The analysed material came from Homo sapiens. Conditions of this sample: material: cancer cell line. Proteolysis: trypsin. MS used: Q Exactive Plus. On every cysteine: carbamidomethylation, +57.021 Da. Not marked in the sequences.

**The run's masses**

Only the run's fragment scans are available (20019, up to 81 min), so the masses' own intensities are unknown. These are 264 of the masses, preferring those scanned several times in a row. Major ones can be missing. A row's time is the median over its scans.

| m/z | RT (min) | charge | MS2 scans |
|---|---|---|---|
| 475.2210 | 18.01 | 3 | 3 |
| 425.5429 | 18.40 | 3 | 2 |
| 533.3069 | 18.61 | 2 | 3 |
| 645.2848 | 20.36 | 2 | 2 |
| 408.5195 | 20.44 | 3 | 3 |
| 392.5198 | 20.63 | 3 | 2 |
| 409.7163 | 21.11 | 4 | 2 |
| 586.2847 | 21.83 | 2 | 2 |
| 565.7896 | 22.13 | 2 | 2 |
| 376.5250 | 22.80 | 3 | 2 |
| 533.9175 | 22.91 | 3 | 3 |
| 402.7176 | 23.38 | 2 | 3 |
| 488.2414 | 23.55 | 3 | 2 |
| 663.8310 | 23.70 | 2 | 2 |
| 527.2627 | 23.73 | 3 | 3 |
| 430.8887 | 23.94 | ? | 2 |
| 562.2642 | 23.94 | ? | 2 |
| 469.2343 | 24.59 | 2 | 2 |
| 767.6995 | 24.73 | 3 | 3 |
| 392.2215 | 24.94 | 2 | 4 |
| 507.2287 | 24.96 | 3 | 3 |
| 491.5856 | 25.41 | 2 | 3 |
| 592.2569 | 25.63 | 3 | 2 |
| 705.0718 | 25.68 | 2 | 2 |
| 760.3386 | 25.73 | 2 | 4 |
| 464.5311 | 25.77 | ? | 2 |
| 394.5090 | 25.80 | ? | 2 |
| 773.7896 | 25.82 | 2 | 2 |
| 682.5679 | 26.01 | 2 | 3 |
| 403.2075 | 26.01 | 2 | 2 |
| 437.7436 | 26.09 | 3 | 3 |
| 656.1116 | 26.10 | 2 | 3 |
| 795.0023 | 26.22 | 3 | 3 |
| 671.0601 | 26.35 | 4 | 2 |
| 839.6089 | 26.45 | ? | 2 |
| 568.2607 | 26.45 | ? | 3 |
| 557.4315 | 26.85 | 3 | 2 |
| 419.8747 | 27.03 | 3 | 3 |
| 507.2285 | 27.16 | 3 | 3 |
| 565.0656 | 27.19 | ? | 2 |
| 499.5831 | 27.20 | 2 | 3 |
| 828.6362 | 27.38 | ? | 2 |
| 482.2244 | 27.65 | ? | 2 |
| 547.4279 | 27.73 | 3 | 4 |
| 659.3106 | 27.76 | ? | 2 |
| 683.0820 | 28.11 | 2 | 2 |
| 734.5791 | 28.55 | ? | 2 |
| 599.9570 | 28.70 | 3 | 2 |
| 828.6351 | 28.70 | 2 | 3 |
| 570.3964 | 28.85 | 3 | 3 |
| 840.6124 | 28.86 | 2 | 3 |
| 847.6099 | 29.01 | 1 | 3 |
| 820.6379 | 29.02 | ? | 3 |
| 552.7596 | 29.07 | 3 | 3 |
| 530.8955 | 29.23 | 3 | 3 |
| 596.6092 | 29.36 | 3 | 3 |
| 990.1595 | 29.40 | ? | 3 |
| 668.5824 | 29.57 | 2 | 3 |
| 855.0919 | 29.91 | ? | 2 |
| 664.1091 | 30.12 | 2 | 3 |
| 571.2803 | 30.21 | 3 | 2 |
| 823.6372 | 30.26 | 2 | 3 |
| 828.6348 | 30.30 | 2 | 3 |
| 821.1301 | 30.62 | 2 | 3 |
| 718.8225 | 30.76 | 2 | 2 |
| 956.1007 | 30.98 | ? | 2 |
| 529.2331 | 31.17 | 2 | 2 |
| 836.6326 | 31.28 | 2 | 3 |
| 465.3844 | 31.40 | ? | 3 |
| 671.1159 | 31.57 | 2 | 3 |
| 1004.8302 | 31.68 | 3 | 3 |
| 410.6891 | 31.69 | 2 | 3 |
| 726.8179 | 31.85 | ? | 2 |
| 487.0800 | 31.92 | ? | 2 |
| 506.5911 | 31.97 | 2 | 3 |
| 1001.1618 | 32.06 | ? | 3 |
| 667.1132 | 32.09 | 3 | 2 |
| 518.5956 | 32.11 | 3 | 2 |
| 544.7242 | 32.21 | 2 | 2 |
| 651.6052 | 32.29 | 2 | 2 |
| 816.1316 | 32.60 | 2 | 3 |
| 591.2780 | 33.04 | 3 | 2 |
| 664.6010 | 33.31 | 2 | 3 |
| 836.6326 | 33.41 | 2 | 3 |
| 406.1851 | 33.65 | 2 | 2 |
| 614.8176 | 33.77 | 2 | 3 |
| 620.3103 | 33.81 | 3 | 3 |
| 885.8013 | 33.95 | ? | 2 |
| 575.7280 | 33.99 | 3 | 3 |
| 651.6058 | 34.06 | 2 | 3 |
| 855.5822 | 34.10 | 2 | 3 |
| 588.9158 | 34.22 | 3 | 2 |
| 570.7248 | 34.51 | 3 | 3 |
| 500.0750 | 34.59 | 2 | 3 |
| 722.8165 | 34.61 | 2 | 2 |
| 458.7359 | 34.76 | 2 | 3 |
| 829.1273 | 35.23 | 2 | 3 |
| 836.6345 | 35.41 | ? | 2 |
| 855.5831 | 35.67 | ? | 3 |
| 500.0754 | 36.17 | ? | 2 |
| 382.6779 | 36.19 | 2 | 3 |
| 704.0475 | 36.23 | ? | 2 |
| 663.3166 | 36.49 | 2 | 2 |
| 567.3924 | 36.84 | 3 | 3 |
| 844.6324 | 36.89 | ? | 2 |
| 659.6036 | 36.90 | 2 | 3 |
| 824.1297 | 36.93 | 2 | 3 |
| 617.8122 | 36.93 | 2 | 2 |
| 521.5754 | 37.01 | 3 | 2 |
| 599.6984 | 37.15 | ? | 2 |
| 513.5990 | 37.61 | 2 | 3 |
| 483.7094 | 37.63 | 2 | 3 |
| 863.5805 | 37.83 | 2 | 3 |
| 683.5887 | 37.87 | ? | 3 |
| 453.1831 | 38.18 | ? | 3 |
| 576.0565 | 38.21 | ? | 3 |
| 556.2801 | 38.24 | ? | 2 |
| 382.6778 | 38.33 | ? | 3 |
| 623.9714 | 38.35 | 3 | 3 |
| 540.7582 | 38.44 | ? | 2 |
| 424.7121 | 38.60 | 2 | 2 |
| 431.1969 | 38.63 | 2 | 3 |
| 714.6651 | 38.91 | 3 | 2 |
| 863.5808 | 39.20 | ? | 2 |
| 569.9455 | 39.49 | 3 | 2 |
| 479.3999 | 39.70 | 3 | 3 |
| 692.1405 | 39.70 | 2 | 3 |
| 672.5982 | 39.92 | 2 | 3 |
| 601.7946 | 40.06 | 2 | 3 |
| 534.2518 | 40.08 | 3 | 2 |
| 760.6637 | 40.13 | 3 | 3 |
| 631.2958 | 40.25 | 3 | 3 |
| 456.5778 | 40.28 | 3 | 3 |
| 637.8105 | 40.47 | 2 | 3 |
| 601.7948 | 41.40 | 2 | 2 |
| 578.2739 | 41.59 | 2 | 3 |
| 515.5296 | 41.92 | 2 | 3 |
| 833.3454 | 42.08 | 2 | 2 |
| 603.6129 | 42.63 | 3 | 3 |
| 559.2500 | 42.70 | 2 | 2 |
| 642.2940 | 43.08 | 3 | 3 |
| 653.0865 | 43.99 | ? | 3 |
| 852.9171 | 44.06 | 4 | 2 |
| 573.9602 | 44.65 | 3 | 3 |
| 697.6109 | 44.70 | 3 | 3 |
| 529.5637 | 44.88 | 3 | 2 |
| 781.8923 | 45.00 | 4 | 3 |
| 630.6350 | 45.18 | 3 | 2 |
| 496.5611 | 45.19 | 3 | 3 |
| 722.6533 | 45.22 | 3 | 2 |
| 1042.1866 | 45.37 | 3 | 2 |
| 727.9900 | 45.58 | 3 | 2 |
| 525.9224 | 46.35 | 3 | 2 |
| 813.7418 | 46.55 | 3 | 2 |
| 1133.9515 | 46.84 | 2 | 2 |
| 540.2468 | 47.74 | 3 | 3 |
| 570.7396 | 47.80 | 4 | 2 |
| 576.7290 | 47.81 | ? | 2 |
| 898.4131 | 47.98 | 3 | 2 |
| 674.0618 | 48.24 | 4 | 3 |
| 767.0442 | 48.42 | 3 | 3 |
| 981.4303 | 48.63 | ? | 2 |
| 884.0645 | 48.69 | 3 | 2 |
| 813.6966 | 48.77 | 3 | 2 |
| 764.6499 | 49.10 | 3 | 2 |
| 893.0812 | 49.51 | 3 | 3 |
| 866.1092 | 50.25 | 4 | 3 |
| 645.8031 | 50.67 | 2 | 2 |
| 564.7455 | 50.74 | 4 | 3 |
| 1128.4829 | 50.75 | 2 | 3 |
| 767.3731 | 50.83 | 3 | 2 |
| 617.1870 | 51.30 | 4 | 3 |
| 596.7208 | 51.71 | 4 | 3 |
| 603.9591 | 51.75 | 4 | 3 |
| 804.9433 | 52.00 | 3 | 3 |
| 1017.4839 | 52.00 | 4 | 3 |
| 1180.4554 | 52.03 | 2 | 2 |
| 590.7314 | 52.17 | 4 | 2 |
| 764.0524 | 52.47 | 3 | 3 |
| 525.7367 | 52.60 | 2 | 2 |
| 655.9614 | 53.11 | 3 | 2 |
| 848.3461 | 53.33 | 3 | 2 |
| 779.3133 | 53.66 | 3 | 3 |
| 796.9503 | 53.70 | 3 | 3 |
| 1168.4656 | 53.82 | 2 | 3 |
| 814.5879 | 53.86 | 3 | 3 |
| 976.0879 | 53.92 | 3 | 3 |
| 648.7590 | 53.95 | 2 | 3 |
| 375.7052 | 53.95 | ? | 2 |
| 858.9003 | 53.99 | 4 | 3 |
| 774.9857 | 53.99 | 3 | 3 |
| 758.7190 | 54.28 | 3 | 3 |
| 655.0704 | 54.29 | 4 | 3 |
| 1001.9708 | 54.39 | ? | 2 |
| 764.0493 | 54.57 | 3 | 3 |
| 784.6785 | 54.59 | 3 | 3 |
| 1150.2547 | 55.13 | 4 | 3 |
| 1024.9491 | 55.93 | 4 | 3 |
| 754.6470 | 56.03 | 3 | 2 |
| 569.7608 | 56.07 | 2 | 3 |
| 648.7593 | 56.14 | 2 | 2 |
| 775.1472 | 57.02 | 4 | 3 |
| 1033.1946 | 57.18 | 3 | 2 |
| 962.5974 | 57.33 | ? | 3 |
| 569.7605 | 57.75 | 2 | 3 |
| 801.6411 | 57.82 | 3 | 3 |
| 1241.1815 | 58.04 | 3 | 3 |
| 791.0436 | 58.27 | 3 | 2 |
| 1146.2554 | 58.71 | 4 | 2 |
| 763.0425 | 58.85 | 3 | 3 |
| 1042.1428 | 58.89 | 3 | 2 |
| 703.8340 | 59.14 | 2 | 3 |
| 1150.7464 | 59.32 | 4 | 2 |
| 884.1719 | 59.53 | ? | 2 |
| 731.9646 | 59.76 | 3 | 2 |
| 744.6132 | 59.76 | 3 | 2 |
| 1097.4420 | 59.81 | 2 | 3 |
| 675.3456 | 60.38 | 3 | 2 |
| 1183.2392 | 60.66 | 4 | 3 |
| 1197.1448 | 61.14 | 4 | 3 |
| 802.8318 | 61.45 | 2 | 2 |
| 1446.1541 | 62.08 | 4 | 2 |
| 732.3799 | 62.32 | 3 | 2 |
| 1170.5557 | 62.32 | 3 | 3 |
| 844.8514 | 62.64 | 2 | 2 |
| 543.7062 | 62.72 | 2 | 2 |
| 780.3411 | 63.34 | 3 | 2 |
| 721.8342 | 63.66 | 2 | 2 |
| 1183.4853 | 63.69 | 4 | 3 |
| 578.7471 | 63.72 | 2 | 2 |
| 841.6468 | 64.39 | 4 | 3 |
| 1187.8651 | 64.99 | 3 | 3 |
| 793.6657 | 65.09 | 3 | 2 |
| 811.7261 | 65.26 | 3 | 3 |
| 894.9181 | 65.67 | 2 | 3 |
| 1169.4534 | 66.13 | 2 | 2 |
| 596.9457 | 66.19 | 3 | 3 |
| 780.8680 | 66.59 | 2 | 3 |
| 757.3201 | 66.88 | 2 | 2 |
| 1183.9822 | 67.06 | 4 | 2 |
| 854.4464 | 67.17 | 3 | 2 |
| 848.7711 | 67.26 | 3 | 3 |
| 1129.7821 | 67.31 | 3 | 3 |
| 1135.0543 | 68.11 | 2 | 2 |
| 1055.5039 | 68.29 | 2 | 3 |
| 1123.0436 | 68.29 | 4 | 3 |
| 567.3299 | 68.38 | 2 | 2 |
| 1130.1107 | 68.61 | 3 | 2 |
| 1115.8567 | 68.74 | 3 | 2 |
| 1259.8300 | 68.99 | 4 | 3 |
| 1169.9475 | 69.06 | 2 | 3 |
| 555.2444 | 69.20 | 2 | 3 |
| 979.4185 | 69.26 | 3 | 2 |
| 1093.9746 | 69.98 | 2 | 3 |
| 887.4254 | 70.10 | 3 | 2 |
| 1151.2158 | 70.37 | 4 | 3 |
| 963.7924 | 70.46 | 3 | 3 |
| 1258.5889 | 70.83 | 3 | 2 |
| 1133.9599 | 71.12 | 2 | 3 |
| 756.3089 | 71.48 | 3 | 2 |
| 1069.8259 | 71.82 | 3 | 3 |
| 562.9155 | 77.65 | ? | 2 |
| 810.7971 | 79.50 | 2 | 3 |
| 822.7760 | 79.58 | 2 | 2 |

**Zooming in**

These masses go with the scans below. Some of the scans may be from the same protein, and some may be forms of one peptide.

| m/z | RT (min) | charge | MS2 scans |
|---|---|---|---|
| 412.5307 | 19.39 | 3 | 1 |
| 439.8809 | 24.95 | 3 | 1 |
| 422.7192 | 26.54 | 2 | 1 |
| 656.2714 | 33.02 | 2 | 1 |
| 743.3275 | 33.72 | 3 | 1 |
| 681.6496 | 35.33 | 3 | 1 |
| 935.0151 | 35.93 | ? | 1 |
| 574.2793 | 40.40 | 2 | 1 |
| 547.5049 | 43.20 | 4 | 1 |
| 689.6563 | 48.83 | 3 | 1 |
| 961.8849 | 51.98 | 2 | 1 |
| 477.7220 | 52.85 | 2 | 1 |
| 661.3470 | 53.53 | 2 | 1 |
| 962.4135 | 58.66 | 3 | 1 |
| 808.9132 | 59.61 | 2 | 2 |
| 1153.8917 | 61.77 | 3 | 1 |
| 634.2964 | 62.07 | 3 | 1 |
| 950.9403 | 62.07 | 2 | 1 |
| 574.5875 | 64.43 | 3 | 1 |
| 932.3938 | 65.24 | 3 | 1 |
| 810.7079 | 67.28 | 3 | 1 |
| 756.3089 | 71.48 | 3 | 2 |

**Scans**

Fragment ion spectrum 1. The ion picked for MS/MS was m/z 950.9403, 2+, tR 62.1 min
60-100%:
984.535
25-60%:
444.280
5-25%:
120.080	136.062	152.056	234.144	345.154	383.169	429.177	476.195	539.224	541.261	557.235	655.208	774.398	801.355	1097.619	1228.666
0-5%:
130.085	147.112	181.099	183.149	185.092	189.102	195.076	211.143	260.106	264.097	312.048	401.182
Ranking:
  ETS(ph)FQMLPISNEPISK, probability 55%
  ET(ph)SFQMLPISNEPISK, probability 30%
Too few site-determining ions to place the modification firmly.
Peak labels (best match):
- 120.08: F immonium
- 130.09: y1-NH3
- 147.11: y1
- 183.15: int. LP-CO
- 211.14: int. LP
- 234.14: y2
- 260.11: int. QM
- 444.28: y4
- 541.26: int. PISNE
- 655.21: b5-H2O
- 774.40: y7
- 984.54: y9
- 1097.62: y10
- 1228.67: y11

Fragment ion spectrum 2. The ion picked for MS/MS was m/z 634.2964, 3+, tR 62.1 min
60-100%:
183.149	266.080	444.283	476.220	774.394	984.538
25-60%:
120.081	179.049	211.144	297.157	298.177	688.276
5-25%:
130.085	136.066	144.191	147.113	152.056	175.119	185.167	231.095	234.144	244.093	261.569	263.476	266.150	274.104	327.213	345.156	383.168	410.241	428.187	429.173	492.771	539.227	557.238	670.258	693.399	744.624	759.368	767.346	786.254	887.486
Ranking:
  ETS(ph)FQMLPISNEPISK, probability 75%
  ET(ph)SFQMLPISNEPISK, probability 15%
Too few site-determining ions to place the modification firmly.
Peak labels (best match):
- 120.08: F immonium
- 130.09: y1-NH3
- 147.11: y1
- 231.10: b2
- 234.14: y2
- 298.18: int. PIS
- 444.28: y4
- 492.77: y9^2
- 774.39: y7
- 786.25: b6-H2O
- 887.49: y8
- 984.54: y9

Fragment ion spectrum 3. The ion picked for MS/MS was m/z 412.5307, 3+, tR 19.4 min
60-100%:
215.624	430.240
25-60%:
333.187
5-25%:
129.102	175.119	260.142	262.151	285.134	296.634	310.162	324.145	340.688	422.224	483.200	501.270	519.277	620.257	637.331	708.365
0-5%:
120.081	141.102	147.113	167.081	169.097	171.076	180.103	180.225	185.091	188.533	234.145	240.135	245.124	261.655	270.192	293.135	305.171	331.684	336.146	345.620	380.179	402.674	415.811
Ranking:
  SPSKPAS(ph)APASR, probability 35%
  S(ph)PSKPASAPASR, probability 35%
  SPS(ph)KPASAPASR, probability 25%
Too few site-determining ions to place the modification firmly.
Peak labels (best match):
- 141.10: int. PA-CO
- 167.08: b2-H2O
- 169.10: int. PA
- 175.12: y1
- 185.09: b2
- 215.62: y4^2
- 240.14: b5-H2O^2
- 245.12: y2-NH3
- 262.15: y2
- 333.19: y3
- 430.24: y4
- 637.33: b7-H3PO4
- 708.37: b8-H3PO4

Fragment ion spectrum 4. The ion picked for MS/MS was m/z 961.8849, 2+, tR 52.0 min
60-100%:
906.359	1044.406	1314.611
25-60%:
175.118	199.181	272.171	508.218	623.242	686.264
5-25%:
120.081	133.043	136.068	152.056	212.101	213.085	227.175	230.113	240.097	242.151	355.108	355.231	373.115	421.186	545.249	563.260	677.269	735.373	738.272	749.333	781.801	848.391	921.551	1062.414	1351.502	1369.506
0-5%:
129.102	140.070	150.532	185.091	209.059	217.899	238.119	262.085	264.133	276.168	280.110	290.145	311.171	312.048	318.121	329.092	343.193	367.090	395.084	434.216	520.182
Ranking:
  LLQTCFSS(ph)PADDSMDR, probability 70%
  LLQTCFS(ph)SPADDSMDR, probability 25%
Too few site-determining ions to place the modification firmly.
Peak labels (best match):
- 120.08: F immonium
- 133.04: C(cam) immonium
- 175.12: y1
- 199.18: a2
- 212.10: int. QT-H2O
- 227.18: b2
- 230.11: int. QT
- 242.15: int. LQ
- 262.09: int. TC
- 290.15: y2
- 355.23: b3
- 421.19: y3
- 508.22: y4
- 623.24: y5
- 738.27: y6
- 906.36: y8
- 1062.41: y10-H3PO4
- 1369.51: y12-H3PO4

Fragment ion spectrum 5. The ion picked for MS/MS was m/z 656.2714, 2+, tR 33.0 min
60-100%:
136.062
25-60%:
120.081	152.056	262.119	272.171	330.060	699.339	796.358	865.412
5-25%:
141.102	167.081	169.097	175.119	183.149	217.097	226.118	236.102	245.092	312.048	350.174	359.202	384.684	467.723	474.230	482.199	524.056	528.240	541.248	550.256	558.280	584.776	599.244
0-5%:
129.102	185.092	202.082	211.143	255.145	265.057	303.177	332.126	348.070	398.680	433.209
Ranking:
  FNSPS(ph)PQDSPR, probability 99%
Peak labels:
- 120.08: F immonium
- 167.08: int. SP-H2O
- 175.12: y1
- 185.09: int. SP
- 202.08: int. NS
- 226.12: int. PQ
- 245.09: b2-NH3
- 255.15: y2-NH3
- 262.12: b2
- 265.06: int. PS(ph)
- 272.17: y2
- 332.13: b3-NH3
- 350.17: y6^2
- 359.20: y3
- 384.68: y7-H3PO4^2
- 433.21: y8-H3PO4^2
- 474.23: y4
- 482.20: y8^2
- 699.34: y6
- 865.41: y8-H3PO4

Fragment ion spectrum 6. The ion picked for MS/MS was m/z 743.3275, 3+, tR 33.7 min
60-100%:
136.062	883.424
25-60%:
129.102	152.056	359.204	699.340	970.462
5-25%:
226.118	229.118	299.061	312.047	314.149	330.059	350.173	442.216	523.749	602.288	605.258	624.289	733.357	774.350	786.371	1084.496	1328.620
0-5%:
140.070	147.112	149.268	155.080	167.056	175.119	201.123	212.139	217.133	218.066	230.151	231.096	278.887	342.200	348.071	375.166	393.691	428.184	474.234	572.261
Against scan 5, this peptide measures about 916.43 Da heavier. Recurring here: that scan's y1, y3, y4, y6 and y6^2.
Ranking:
  KTEMDKS(ph)PFNSPSPQDSPR, probability 99%
Peak labels:
- 175.12: y1
- 212.14: b2-H2O
- 226.12: int. PQ
- 230.15: b2
- 231.10: int. TE
- 350.17: y6^2
- 359.20: y3
- 375.17: int. MDK
- 393.69: y7^2
- 442.22: y8^2
- 474.23: y4
- 523.75: b9-H3PO4^2
- 602.29: y5
- 605.26: b5
- 624.29: b11-H3PO4^2
- 699.34: y6
- 733.36: b6
- 786.37: y7
- 883.42: y8
- 970.46: y9
- 1084.50: y10
- 1328.62: y12

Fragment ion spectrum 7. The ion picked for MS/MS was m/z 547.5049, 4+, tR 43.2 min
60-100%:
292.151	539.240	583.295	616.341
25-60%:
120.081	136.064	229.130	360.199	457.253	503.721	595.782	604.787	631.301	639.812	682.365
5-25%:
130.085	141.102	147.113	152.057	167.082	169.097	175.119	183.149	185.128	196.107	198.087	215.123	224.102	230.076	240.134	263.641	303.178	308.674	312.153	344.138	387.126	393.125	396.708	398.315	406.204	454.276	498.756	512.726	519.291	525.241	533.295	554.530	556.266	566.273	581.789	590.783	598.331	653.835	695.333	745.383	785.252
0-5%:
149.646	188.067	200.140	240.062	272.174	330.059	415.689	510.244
Ranking:
  ESLFHSEHGALAQVGS(ph)PGAGR, probability 98%
Peak labels:
- 120.08: F immonium
- 175.12: y1
- 185.13: int. AL
- 229.13: y5^2
- 263.64: y6-H3PO4^2
- 292.15: y7-H3PO4^2
- 303.18: y3
- 312.15: b3-H2O
- 360.20: y4
- 415.69: b7^2
- 457.25: y5
- 503.72: b9-H2O^2
- 512.73: b9^2
- 525.24: y16^3
- 533.30: y12-H3PO4^2
- 539.24: b10-H2O^2
- 583.30: y7-H3PO4
- 595.78: b11-H2O^2
- 604.79: b11^2
- 631.30: b12-H2O^2
- 682.37: y8-H3PO4
- 695.33: b13-H2O^2

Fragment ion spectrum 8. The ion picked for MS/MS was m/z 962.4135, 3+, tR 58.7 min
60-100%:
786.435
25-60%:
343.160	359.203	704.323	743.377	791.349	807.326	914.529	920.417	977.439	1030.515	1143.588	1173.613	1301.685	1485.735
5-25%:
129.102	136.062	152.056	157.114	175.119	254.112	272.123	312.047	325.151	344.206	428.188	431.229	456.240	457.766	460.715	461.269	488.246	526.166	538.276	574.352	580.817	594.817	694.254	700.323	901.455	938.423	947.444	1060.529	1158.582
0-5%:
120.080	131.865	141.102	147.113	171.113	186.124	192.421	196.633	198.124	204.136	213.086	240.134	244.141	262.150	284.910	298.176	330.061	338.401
Ranking:
  RSS(ph)DPALIGLSTSVS(ph)DSNFSSEEPSR, probability 30%
  RSS(ph)DPALIGLSTSVSDS(ph)NFSSEEPSR, probability 25%
  RSS(ph)DPALIGLSTS(ph)VSDSNFSSEEPSR, probability 10%
  RSS(ph)DPALIGLS(ph)TSVSDSNFSSEEPSR, probability 10%
  another sequence or form, probability 25%
Too few site-determining ions to place the modification firmly.
Peak labels (best match):
- 120.08: F immonium
- 175.12: y1
- 244.14: b2
- 262.15: y2
- 359.20: y3
- 428.19: b4-H3PO4
- 460.72: b8^2
- 488.25: y4
- 526.17: b4
- 694.25: b6
- 704.32: y6
- 791.35: y7
- 807.33: b7
- 920.42: b8
- 938.42: y8
- 977.44: b9

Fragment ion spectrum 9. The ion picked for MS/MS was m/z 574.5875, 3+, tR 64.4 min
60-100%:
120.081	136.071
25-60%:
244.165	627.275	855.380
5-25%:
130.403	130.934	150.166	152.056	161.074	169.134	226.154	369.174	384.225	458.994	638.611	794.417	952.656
Ranking:
  GMYDGPVFDLTTT(ph)PK, probability 45%
  GMYDGPVFDLT(ph)TTPK, probability 10%
  GMYDGPVFDLTT(ph)TPK, probability 5%
  another sequence or form, probability 40%
Too few site-determining ions to place the modification firmly.
Peak labels (best match):
- 120.08: F immonium
- 161.07: a2
- 226.15: y2-H2O
- 244.17: y2
- 369.17: int. DGPV
- 627.28: y5
- 855.38: y7

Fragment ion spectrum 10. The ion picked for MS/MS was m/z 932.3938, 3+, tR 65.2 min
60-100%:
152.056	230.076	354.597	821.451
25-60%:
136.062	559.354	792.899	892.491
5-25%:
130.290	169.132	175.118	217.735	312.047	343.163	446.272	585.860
Ranking:
  DNIVS(ph)YNDEGGGEEDTQAFDIGTLR, probability 35%
  DNIVSY(ph)NDEGGGEEDTQAFDIGTLR, probability 35%
  DNIVSYNDEGGGEEDT(ph)QAFDIGTLR, probability 20%
Too few site-determining ions to place the modification firmly.
Peak labels (best match):
- 175.12: y1
- 230.08: b2
- 343.16: b3
- 446.27: y4
- 559.35: y5
- 821.45: y7
- 892.49: y8

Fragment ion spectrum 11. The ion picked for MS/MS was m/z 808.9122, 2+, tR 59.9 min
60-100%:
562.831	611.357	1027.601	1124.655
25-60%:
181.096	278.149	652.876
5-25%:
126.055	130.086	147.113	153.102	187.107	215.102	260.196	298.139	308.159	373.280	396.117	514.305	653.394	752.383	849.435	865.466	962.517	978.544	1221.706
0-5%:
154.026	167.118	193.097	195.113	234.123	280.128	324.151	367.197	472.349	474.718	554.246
Ranking:
  DVT(ph)PPPETEVVLIK, probability 99%
Peak labels:
- 130.09: y1-NH3
- 147.11: y1
- 167.12: int. PP-CO
- 187.11: a2
- 195.11: int. PP
- 215.10: b2
- 260.20: y2
- 298.14: b3-H3PO4
- 373.28: y3
- 396.12: b3
- 472.35: y4
- 514.31: y9^2
- 554.25: int. PPETE
- 562.83: y10^2
- 611.36: y11^2
- 652.88: y12-H3PO4^2
- 1027.60: y9
- 1124.66: y10
- 1221.71: y11

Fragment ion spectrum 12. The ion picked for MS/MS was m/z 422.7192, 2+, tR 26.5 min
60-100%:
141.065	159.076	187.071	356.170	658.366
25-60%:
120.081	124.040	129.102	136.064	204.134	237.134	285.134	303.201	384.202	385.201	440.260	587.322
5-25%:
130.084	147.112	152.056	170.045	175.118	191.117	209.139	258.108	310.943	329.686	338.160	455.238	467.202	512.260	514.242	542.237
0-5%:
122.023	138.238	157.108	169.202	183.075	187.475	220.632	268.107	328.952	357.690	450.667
Ranking: unassigned

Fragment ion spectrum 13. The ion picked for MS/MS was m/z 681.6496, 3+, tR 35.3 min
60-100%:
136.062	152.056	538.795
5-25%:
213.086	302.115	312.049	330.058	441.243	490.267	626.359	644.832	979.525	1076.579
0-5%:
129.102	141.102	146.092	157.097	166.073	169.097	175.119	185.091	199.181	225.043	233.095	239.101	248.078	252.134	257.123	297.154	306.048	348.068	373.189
Ranking:
  TMS(ph)VQQPDPPAANPKPER, probability 85%
  another sequence or form, probability 15%
Peak labels:
- 141.10: int. PA-CO
- 169.10: int. PA
- 175.12: y1
- 185.09: int. PD-CO
- 213.09: int. PD
- 233.10: b2
- 257.12: int. QQ
- 302.12: b3-H3PO4
- 490.27: y9^2
- 538.80: y10^2
- 626.36: y5
- 644.83: y12^2
- 979.53: y9
- 1076.58: y10

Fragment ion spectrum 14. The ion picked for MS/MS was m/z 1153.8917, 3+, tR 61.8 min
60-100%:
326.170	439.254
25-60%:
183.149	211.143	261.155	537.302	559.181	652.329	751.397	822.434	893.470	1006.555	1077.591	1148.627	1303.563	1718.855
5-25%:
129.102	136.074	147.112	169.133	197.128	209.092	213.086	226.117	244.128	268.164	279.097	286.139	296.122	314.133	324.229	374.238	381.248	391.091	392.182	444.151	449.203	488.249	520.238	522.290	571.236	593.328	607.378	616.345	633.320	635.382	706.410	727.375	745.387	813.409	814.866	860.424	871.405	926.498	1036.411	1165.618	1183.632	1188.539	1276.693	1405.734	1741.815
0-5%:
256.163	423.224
Ranking:
  QPLPTAAGEEMT(ph)PPAGLAEELPPQPQLQQQGR, probability 35%
  FIPPNYHTPPYLTAEPEVT(ph)YHRLRPQDK, probability 15%
  QPLPT(ph)AAGEEMTPPAGLAEELPPQPQLQQQGR, probability 10%
  another sequence or form, probability 40%
Peak labels (best match):
- 209.09: b2-NH3
- 226.12: b2
- 488.25: y4
- 537.30: b5
- 751.40: y13-NH3^2
- 1276.69: y11
- 1718.86: y15
- 1741.82: b17

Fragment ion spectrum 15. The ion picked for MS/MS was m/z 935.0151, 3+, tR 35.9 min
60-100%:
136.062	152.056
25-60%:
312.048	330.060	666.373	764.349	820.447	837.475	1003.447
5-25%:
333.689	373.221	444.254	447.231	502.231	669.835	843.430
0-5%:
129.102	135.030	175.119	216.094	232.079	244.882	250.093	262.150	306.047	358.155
Ranking:
  T(ph)CEERPAEDGSDEEDPDSMEAPTR, probability 45%
  TCEERPAEDGS(ph)DEEDPDSMEAPTR, probability 15%
  another sequence or form, probability 40%
Too few site-determining ions to place the modification firmly.
Peak labels (best match):
- 175.12: y1
- 373.22: y3
- 444.25: y4
- 502.23: y9^2
- 1003.45: y9

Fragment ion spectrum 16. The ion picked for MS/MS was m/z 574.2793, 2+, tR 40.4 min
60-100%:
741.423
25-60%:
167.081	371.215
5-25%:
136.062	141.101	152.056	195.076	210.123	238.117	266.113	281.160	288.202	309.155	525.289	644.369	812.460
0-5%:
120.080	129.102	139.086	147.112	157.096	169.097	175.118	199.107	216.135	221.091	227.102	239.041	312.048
Ranking:
  AS(ph)PAPAGVEIR, probability 99%
Peak labels:
- 129.10: int. GV-CO
- 141.10: int. PA-CO
- 157.10: int. GV
- 169.10: int. PA
- 175.12: y1
- 238.12: b3-H3PO4
- 239.04: b2
- 288.20: y2
- 309.16: b4-H3PO4
- 371.22: y7^2
- 525.29: precursor-H3PO4^2
- 644.37: y6
- 741.42: y7
- 812.46: y8

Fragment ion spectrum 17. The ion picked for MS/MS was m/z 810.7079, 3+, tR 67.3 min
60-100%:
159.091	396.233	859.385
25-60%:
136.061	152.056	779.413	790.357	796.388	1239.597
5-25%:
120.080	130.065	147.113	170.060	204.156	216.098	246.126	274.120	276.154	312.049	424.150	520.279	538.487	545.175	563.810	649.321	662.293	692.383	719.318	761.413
Ranking:
  RGS(ph)LPAGASWQNTDLFEMIEK, probability 99%
Peak labels:
- 120.08: F immonium
- 147.11: y1
- 159.09: W immonium
- 216.10: int. NT
- 276.15: y2
- 396.23: b4-H3PO4
- 520.28: y4
- 649.32: y5
- 662.29: b6
- 692.38: b8-H3PO4
- 719.32: b7
- 779.41: b9-H3PO4
- 790.36: b8
- 796.39: y6
- 859.39: b9-H2O
- 1239.60: y10

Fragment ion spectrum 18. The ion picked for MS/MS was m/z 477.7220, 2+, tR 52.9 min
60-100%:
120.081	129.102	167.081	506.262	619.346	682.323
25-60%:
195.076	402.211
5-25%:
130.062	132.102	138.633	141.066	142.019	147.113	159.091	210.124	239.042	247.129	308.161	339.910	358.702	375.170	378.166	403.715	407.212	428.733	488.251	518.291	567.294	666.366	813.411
Ranking:
  AS(ph)PIKMDL, probability 99%
Peak labels:
- 132.10: y1
- 141.07: b2-H3PO4
- 239.04: b2
- 247.13: y2
- 358.70: y6^2
- 375.17: int. KMD
- 378.17: y3
- 428.73: precursor-H3PO4^2
- 488.25: y4-H2O
- 506.26: y4
- 619.35: y5

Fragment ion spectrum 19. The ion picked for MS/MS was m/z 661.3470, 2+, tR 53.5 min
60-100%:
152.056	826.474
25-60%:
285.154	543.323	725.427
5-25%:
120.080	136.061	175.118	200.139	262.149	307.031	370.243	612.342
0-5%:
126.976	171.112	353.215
Ranking:
  IGNITLS(ph)PAISR, probability 99%
Peak labels:
- 171.11: b2
- 175.12: y1
- 262.15: y2
- 285.15: b3
- 543.32: y5
- 612.34: y6-H3PO4
- 725.43: y7-H3PO4
- 826.47: y8-H3PO4

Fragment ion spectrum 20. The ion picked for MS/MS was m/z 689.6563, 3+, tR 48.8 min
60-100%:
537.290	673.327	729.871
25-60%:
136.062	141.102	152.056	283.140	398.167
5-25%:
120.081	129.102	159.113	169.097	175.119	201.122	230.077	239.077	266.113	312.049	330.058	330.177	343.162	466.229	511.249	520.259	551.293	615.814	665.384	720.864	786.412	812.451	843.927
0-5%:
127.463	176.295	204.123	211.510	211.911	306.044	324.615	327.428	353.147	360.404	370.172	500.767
Ranking:
  S(ph)VNDLLDETSTFKPGHAR, probability 99%
Peak labels:
- 120.08: F immonium
- 169.10: b2-H3PO4
- 175.12: y1
- 230.08: int. ND
- 239.08: a2
- 283.14: b3-H3PO4
- 343.16: int. NDL
- 398.17: b4-H3PO4
- 500.77: y9^2
- 511.25: b5-H3PO4
- 520.26: y5-NH3
- 537.29: y5
- 551.29: y10^2
- 615.81: y11^2
- 665.38: y6
- 673.33: y12^2
- 720.86: y13-H2O^2
- 729.87: y13^2
- 786.41: y14^2
- 812.45: y7
- 843.93: y15^2

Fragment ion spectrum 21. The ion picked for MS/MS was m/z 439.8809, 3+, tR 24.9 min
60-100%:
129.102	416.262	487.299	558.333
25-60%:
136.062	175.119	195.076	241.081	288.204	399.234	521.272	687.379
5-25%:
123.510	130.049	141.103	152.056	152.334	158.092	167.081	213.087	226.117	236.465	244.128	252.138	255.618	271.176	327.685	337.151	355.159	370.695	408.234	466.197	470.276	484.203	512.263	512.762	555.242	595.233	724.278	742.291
Ranking:
  EEEDKEAAQLR, probability 99%
Peak labels:
- 158.09: y1-NH3
- 175.12: y1
- 241.08: b2-H2O
- 244.13: int. DK
- 271.18: y2-NH3
- 288.20: y2
- 399.23: y3-NH3
- 416.26: y3
- 470.28: y4-NH3
- 487.30: y4
- 521.27: y9-H2O^2
- 558.33: y5
- 687.38: y6
- 742.29: b6-H2O

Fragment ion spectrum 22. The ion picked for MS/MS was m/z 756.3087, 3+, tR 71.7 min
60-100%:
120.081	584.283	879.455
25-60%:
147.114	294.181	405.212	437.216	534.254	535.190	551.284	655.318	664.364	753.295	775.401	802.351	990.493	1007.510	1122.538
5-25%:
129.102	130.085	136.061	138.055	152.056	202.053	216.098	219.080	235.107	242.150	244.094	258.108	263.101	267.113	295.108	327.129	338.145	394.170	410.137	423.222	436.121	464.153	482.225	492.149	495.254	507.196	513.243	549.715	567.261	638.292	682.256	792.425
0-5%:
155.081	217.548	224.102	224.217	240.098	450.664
Ranking:
  AT(ph)S(ph)NVFAM(ox)FDQSQIQEFK, probability 99%
Peak labels:
- 120.08: F immonium
- 129.10: y1-H2O
- 130.09: y1-NH3
- 147.11: y1
- 155.08: b2-H3PO4
- 216.10: int. QS
- 219.08: int. AM(ox)
- 235.11: int. FD-CO
- 240.10: int. QE-H2O
- 242.15: int. QI
- 244.09: int. DQ
- 258.11: int. QE
- 263.10: int. FD
- 267.11: int. M(ox)F-CO
- 294.18: y2
- 295.11: int. M(ox)F
- 405.21: y3-H2O
- 410.14: int. M(ox)FD
- 423.22: y3
- 436.12: b4-H3PO4
- 495.25: y8-H2O^2
- 534.25: y4-NH3
- 535.19: b5-H3PO4
- 551.28: y4
- 664.36: y5
- 682.26: b6-H3PO4
- 753.30: b7-H3PO4
- 775.40: y6-NH3
- 792.43: y6
- 879.46: y7
- 990.49: y8-NH3
- 1007.51: y8
- 1122.54: y9

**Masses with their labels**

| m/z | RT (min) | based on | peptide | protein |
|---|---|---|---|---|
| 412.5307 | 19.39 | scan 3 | SPSKPAS(ph)APASR (site uncertain) | MAP4 |
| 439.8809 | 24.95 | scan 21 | EEEDKEAAQLR | EEF1D |
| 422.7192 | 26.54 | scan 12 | not assigned | - |
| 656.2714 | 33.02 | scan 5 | FNSPS(ph)PQDSPR | NFIC |
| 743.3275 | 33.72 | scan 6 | KTEMDKS(ph)PFNSPSPQDSPR | NFIC |
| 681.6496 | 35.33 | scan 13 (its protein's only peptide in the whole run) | TMS(ph)VQQPDPPAANPKPER | PITPNM3 (rests on one peptide) |
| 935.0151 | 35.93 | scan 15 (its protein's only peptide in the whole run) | T(ph)CEERPAEDGSDEEDPDSMEAPTR (only a guess) | WDR55, if the peptide is right (rests on one peptide) |
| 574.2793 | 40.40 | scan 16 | AS(ph)PAPAGVEIR | DPYSL3 |
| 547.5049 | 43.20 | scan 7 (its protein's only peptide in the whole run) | ESLFHSEHGALAQVGS(ph)PGAGR | C2CD4C (rests on one peptide) |
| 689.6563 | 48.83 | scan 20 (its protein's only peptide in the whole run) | S(ph)VNDLLDETSTFKPGHAR | PLEKHM3 (rests on one peptide) |
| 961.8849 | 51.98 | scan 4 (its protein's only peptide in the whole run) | LLQTCFSS(ph)PADDSMDR (site uncertain) | HSPBP1 (rests on one peptide) |
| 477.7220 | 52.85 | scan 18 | AS(ph)PIKMDL | MAP4 |
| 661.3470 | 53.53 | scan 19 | IGNITLS(ph)PAISR | FCHO2 |
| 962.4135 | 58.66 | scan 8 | RSS(ph)DPALIGLSTSVS(ph)DSNFSSEEPSR (only a guess) | PARD3, if the peptide is right |
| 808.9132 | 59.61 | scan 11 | DVT(ph)PPPETEVVLIK | MAP4 |
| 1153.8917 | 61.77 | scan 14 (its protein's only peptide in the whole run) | QPLPTAAGEEMT(ph)PPAGLAEELPPQPQLQQQGR (only a guess) | TRIL, if the peptide is right (rests on one peptide) |
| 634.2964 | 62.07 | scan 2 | ETS(ph)FQMLPISNEPISK (site uncertain) | FLRT3 |
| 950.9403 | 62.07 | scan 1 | ETS(ph)FQMLPISNEPISK (site uncertain) | FLRT3 |
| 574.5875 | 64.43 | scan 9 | GMYDGPVFDLTTT(ph)PK (only a guess) | DPYSL3 (or a close relative), if the peptide is right |
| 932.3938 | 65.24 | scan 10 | DNIVS(ph)YNDEGGGEEDTQAFDIGTLR (site uncertain) | CDH6 (or a close relative) |
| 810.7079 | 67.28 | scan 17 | RGS(ph)LPAGASWQNTDLFEMIEK | RAP1GAP |
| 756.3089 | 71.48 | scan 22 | AT(ph)S(ph)NVFAM(ox)FDQSQIQEFK | MYL12A (or a close relative) |

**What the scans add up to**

- Scans 3, 11 and 18: 3 peptides of Microtubule-associated protein 4 (MAP4, P27816). These scans cover residues 357-364, 519-532 and 787-798 of its 1152 residues.
- Scans 5 and 6: 2 peptides of Nuclear factor 1 C-type (NFIC, P08651). These scans cover residues 327-345 of its 508 residues.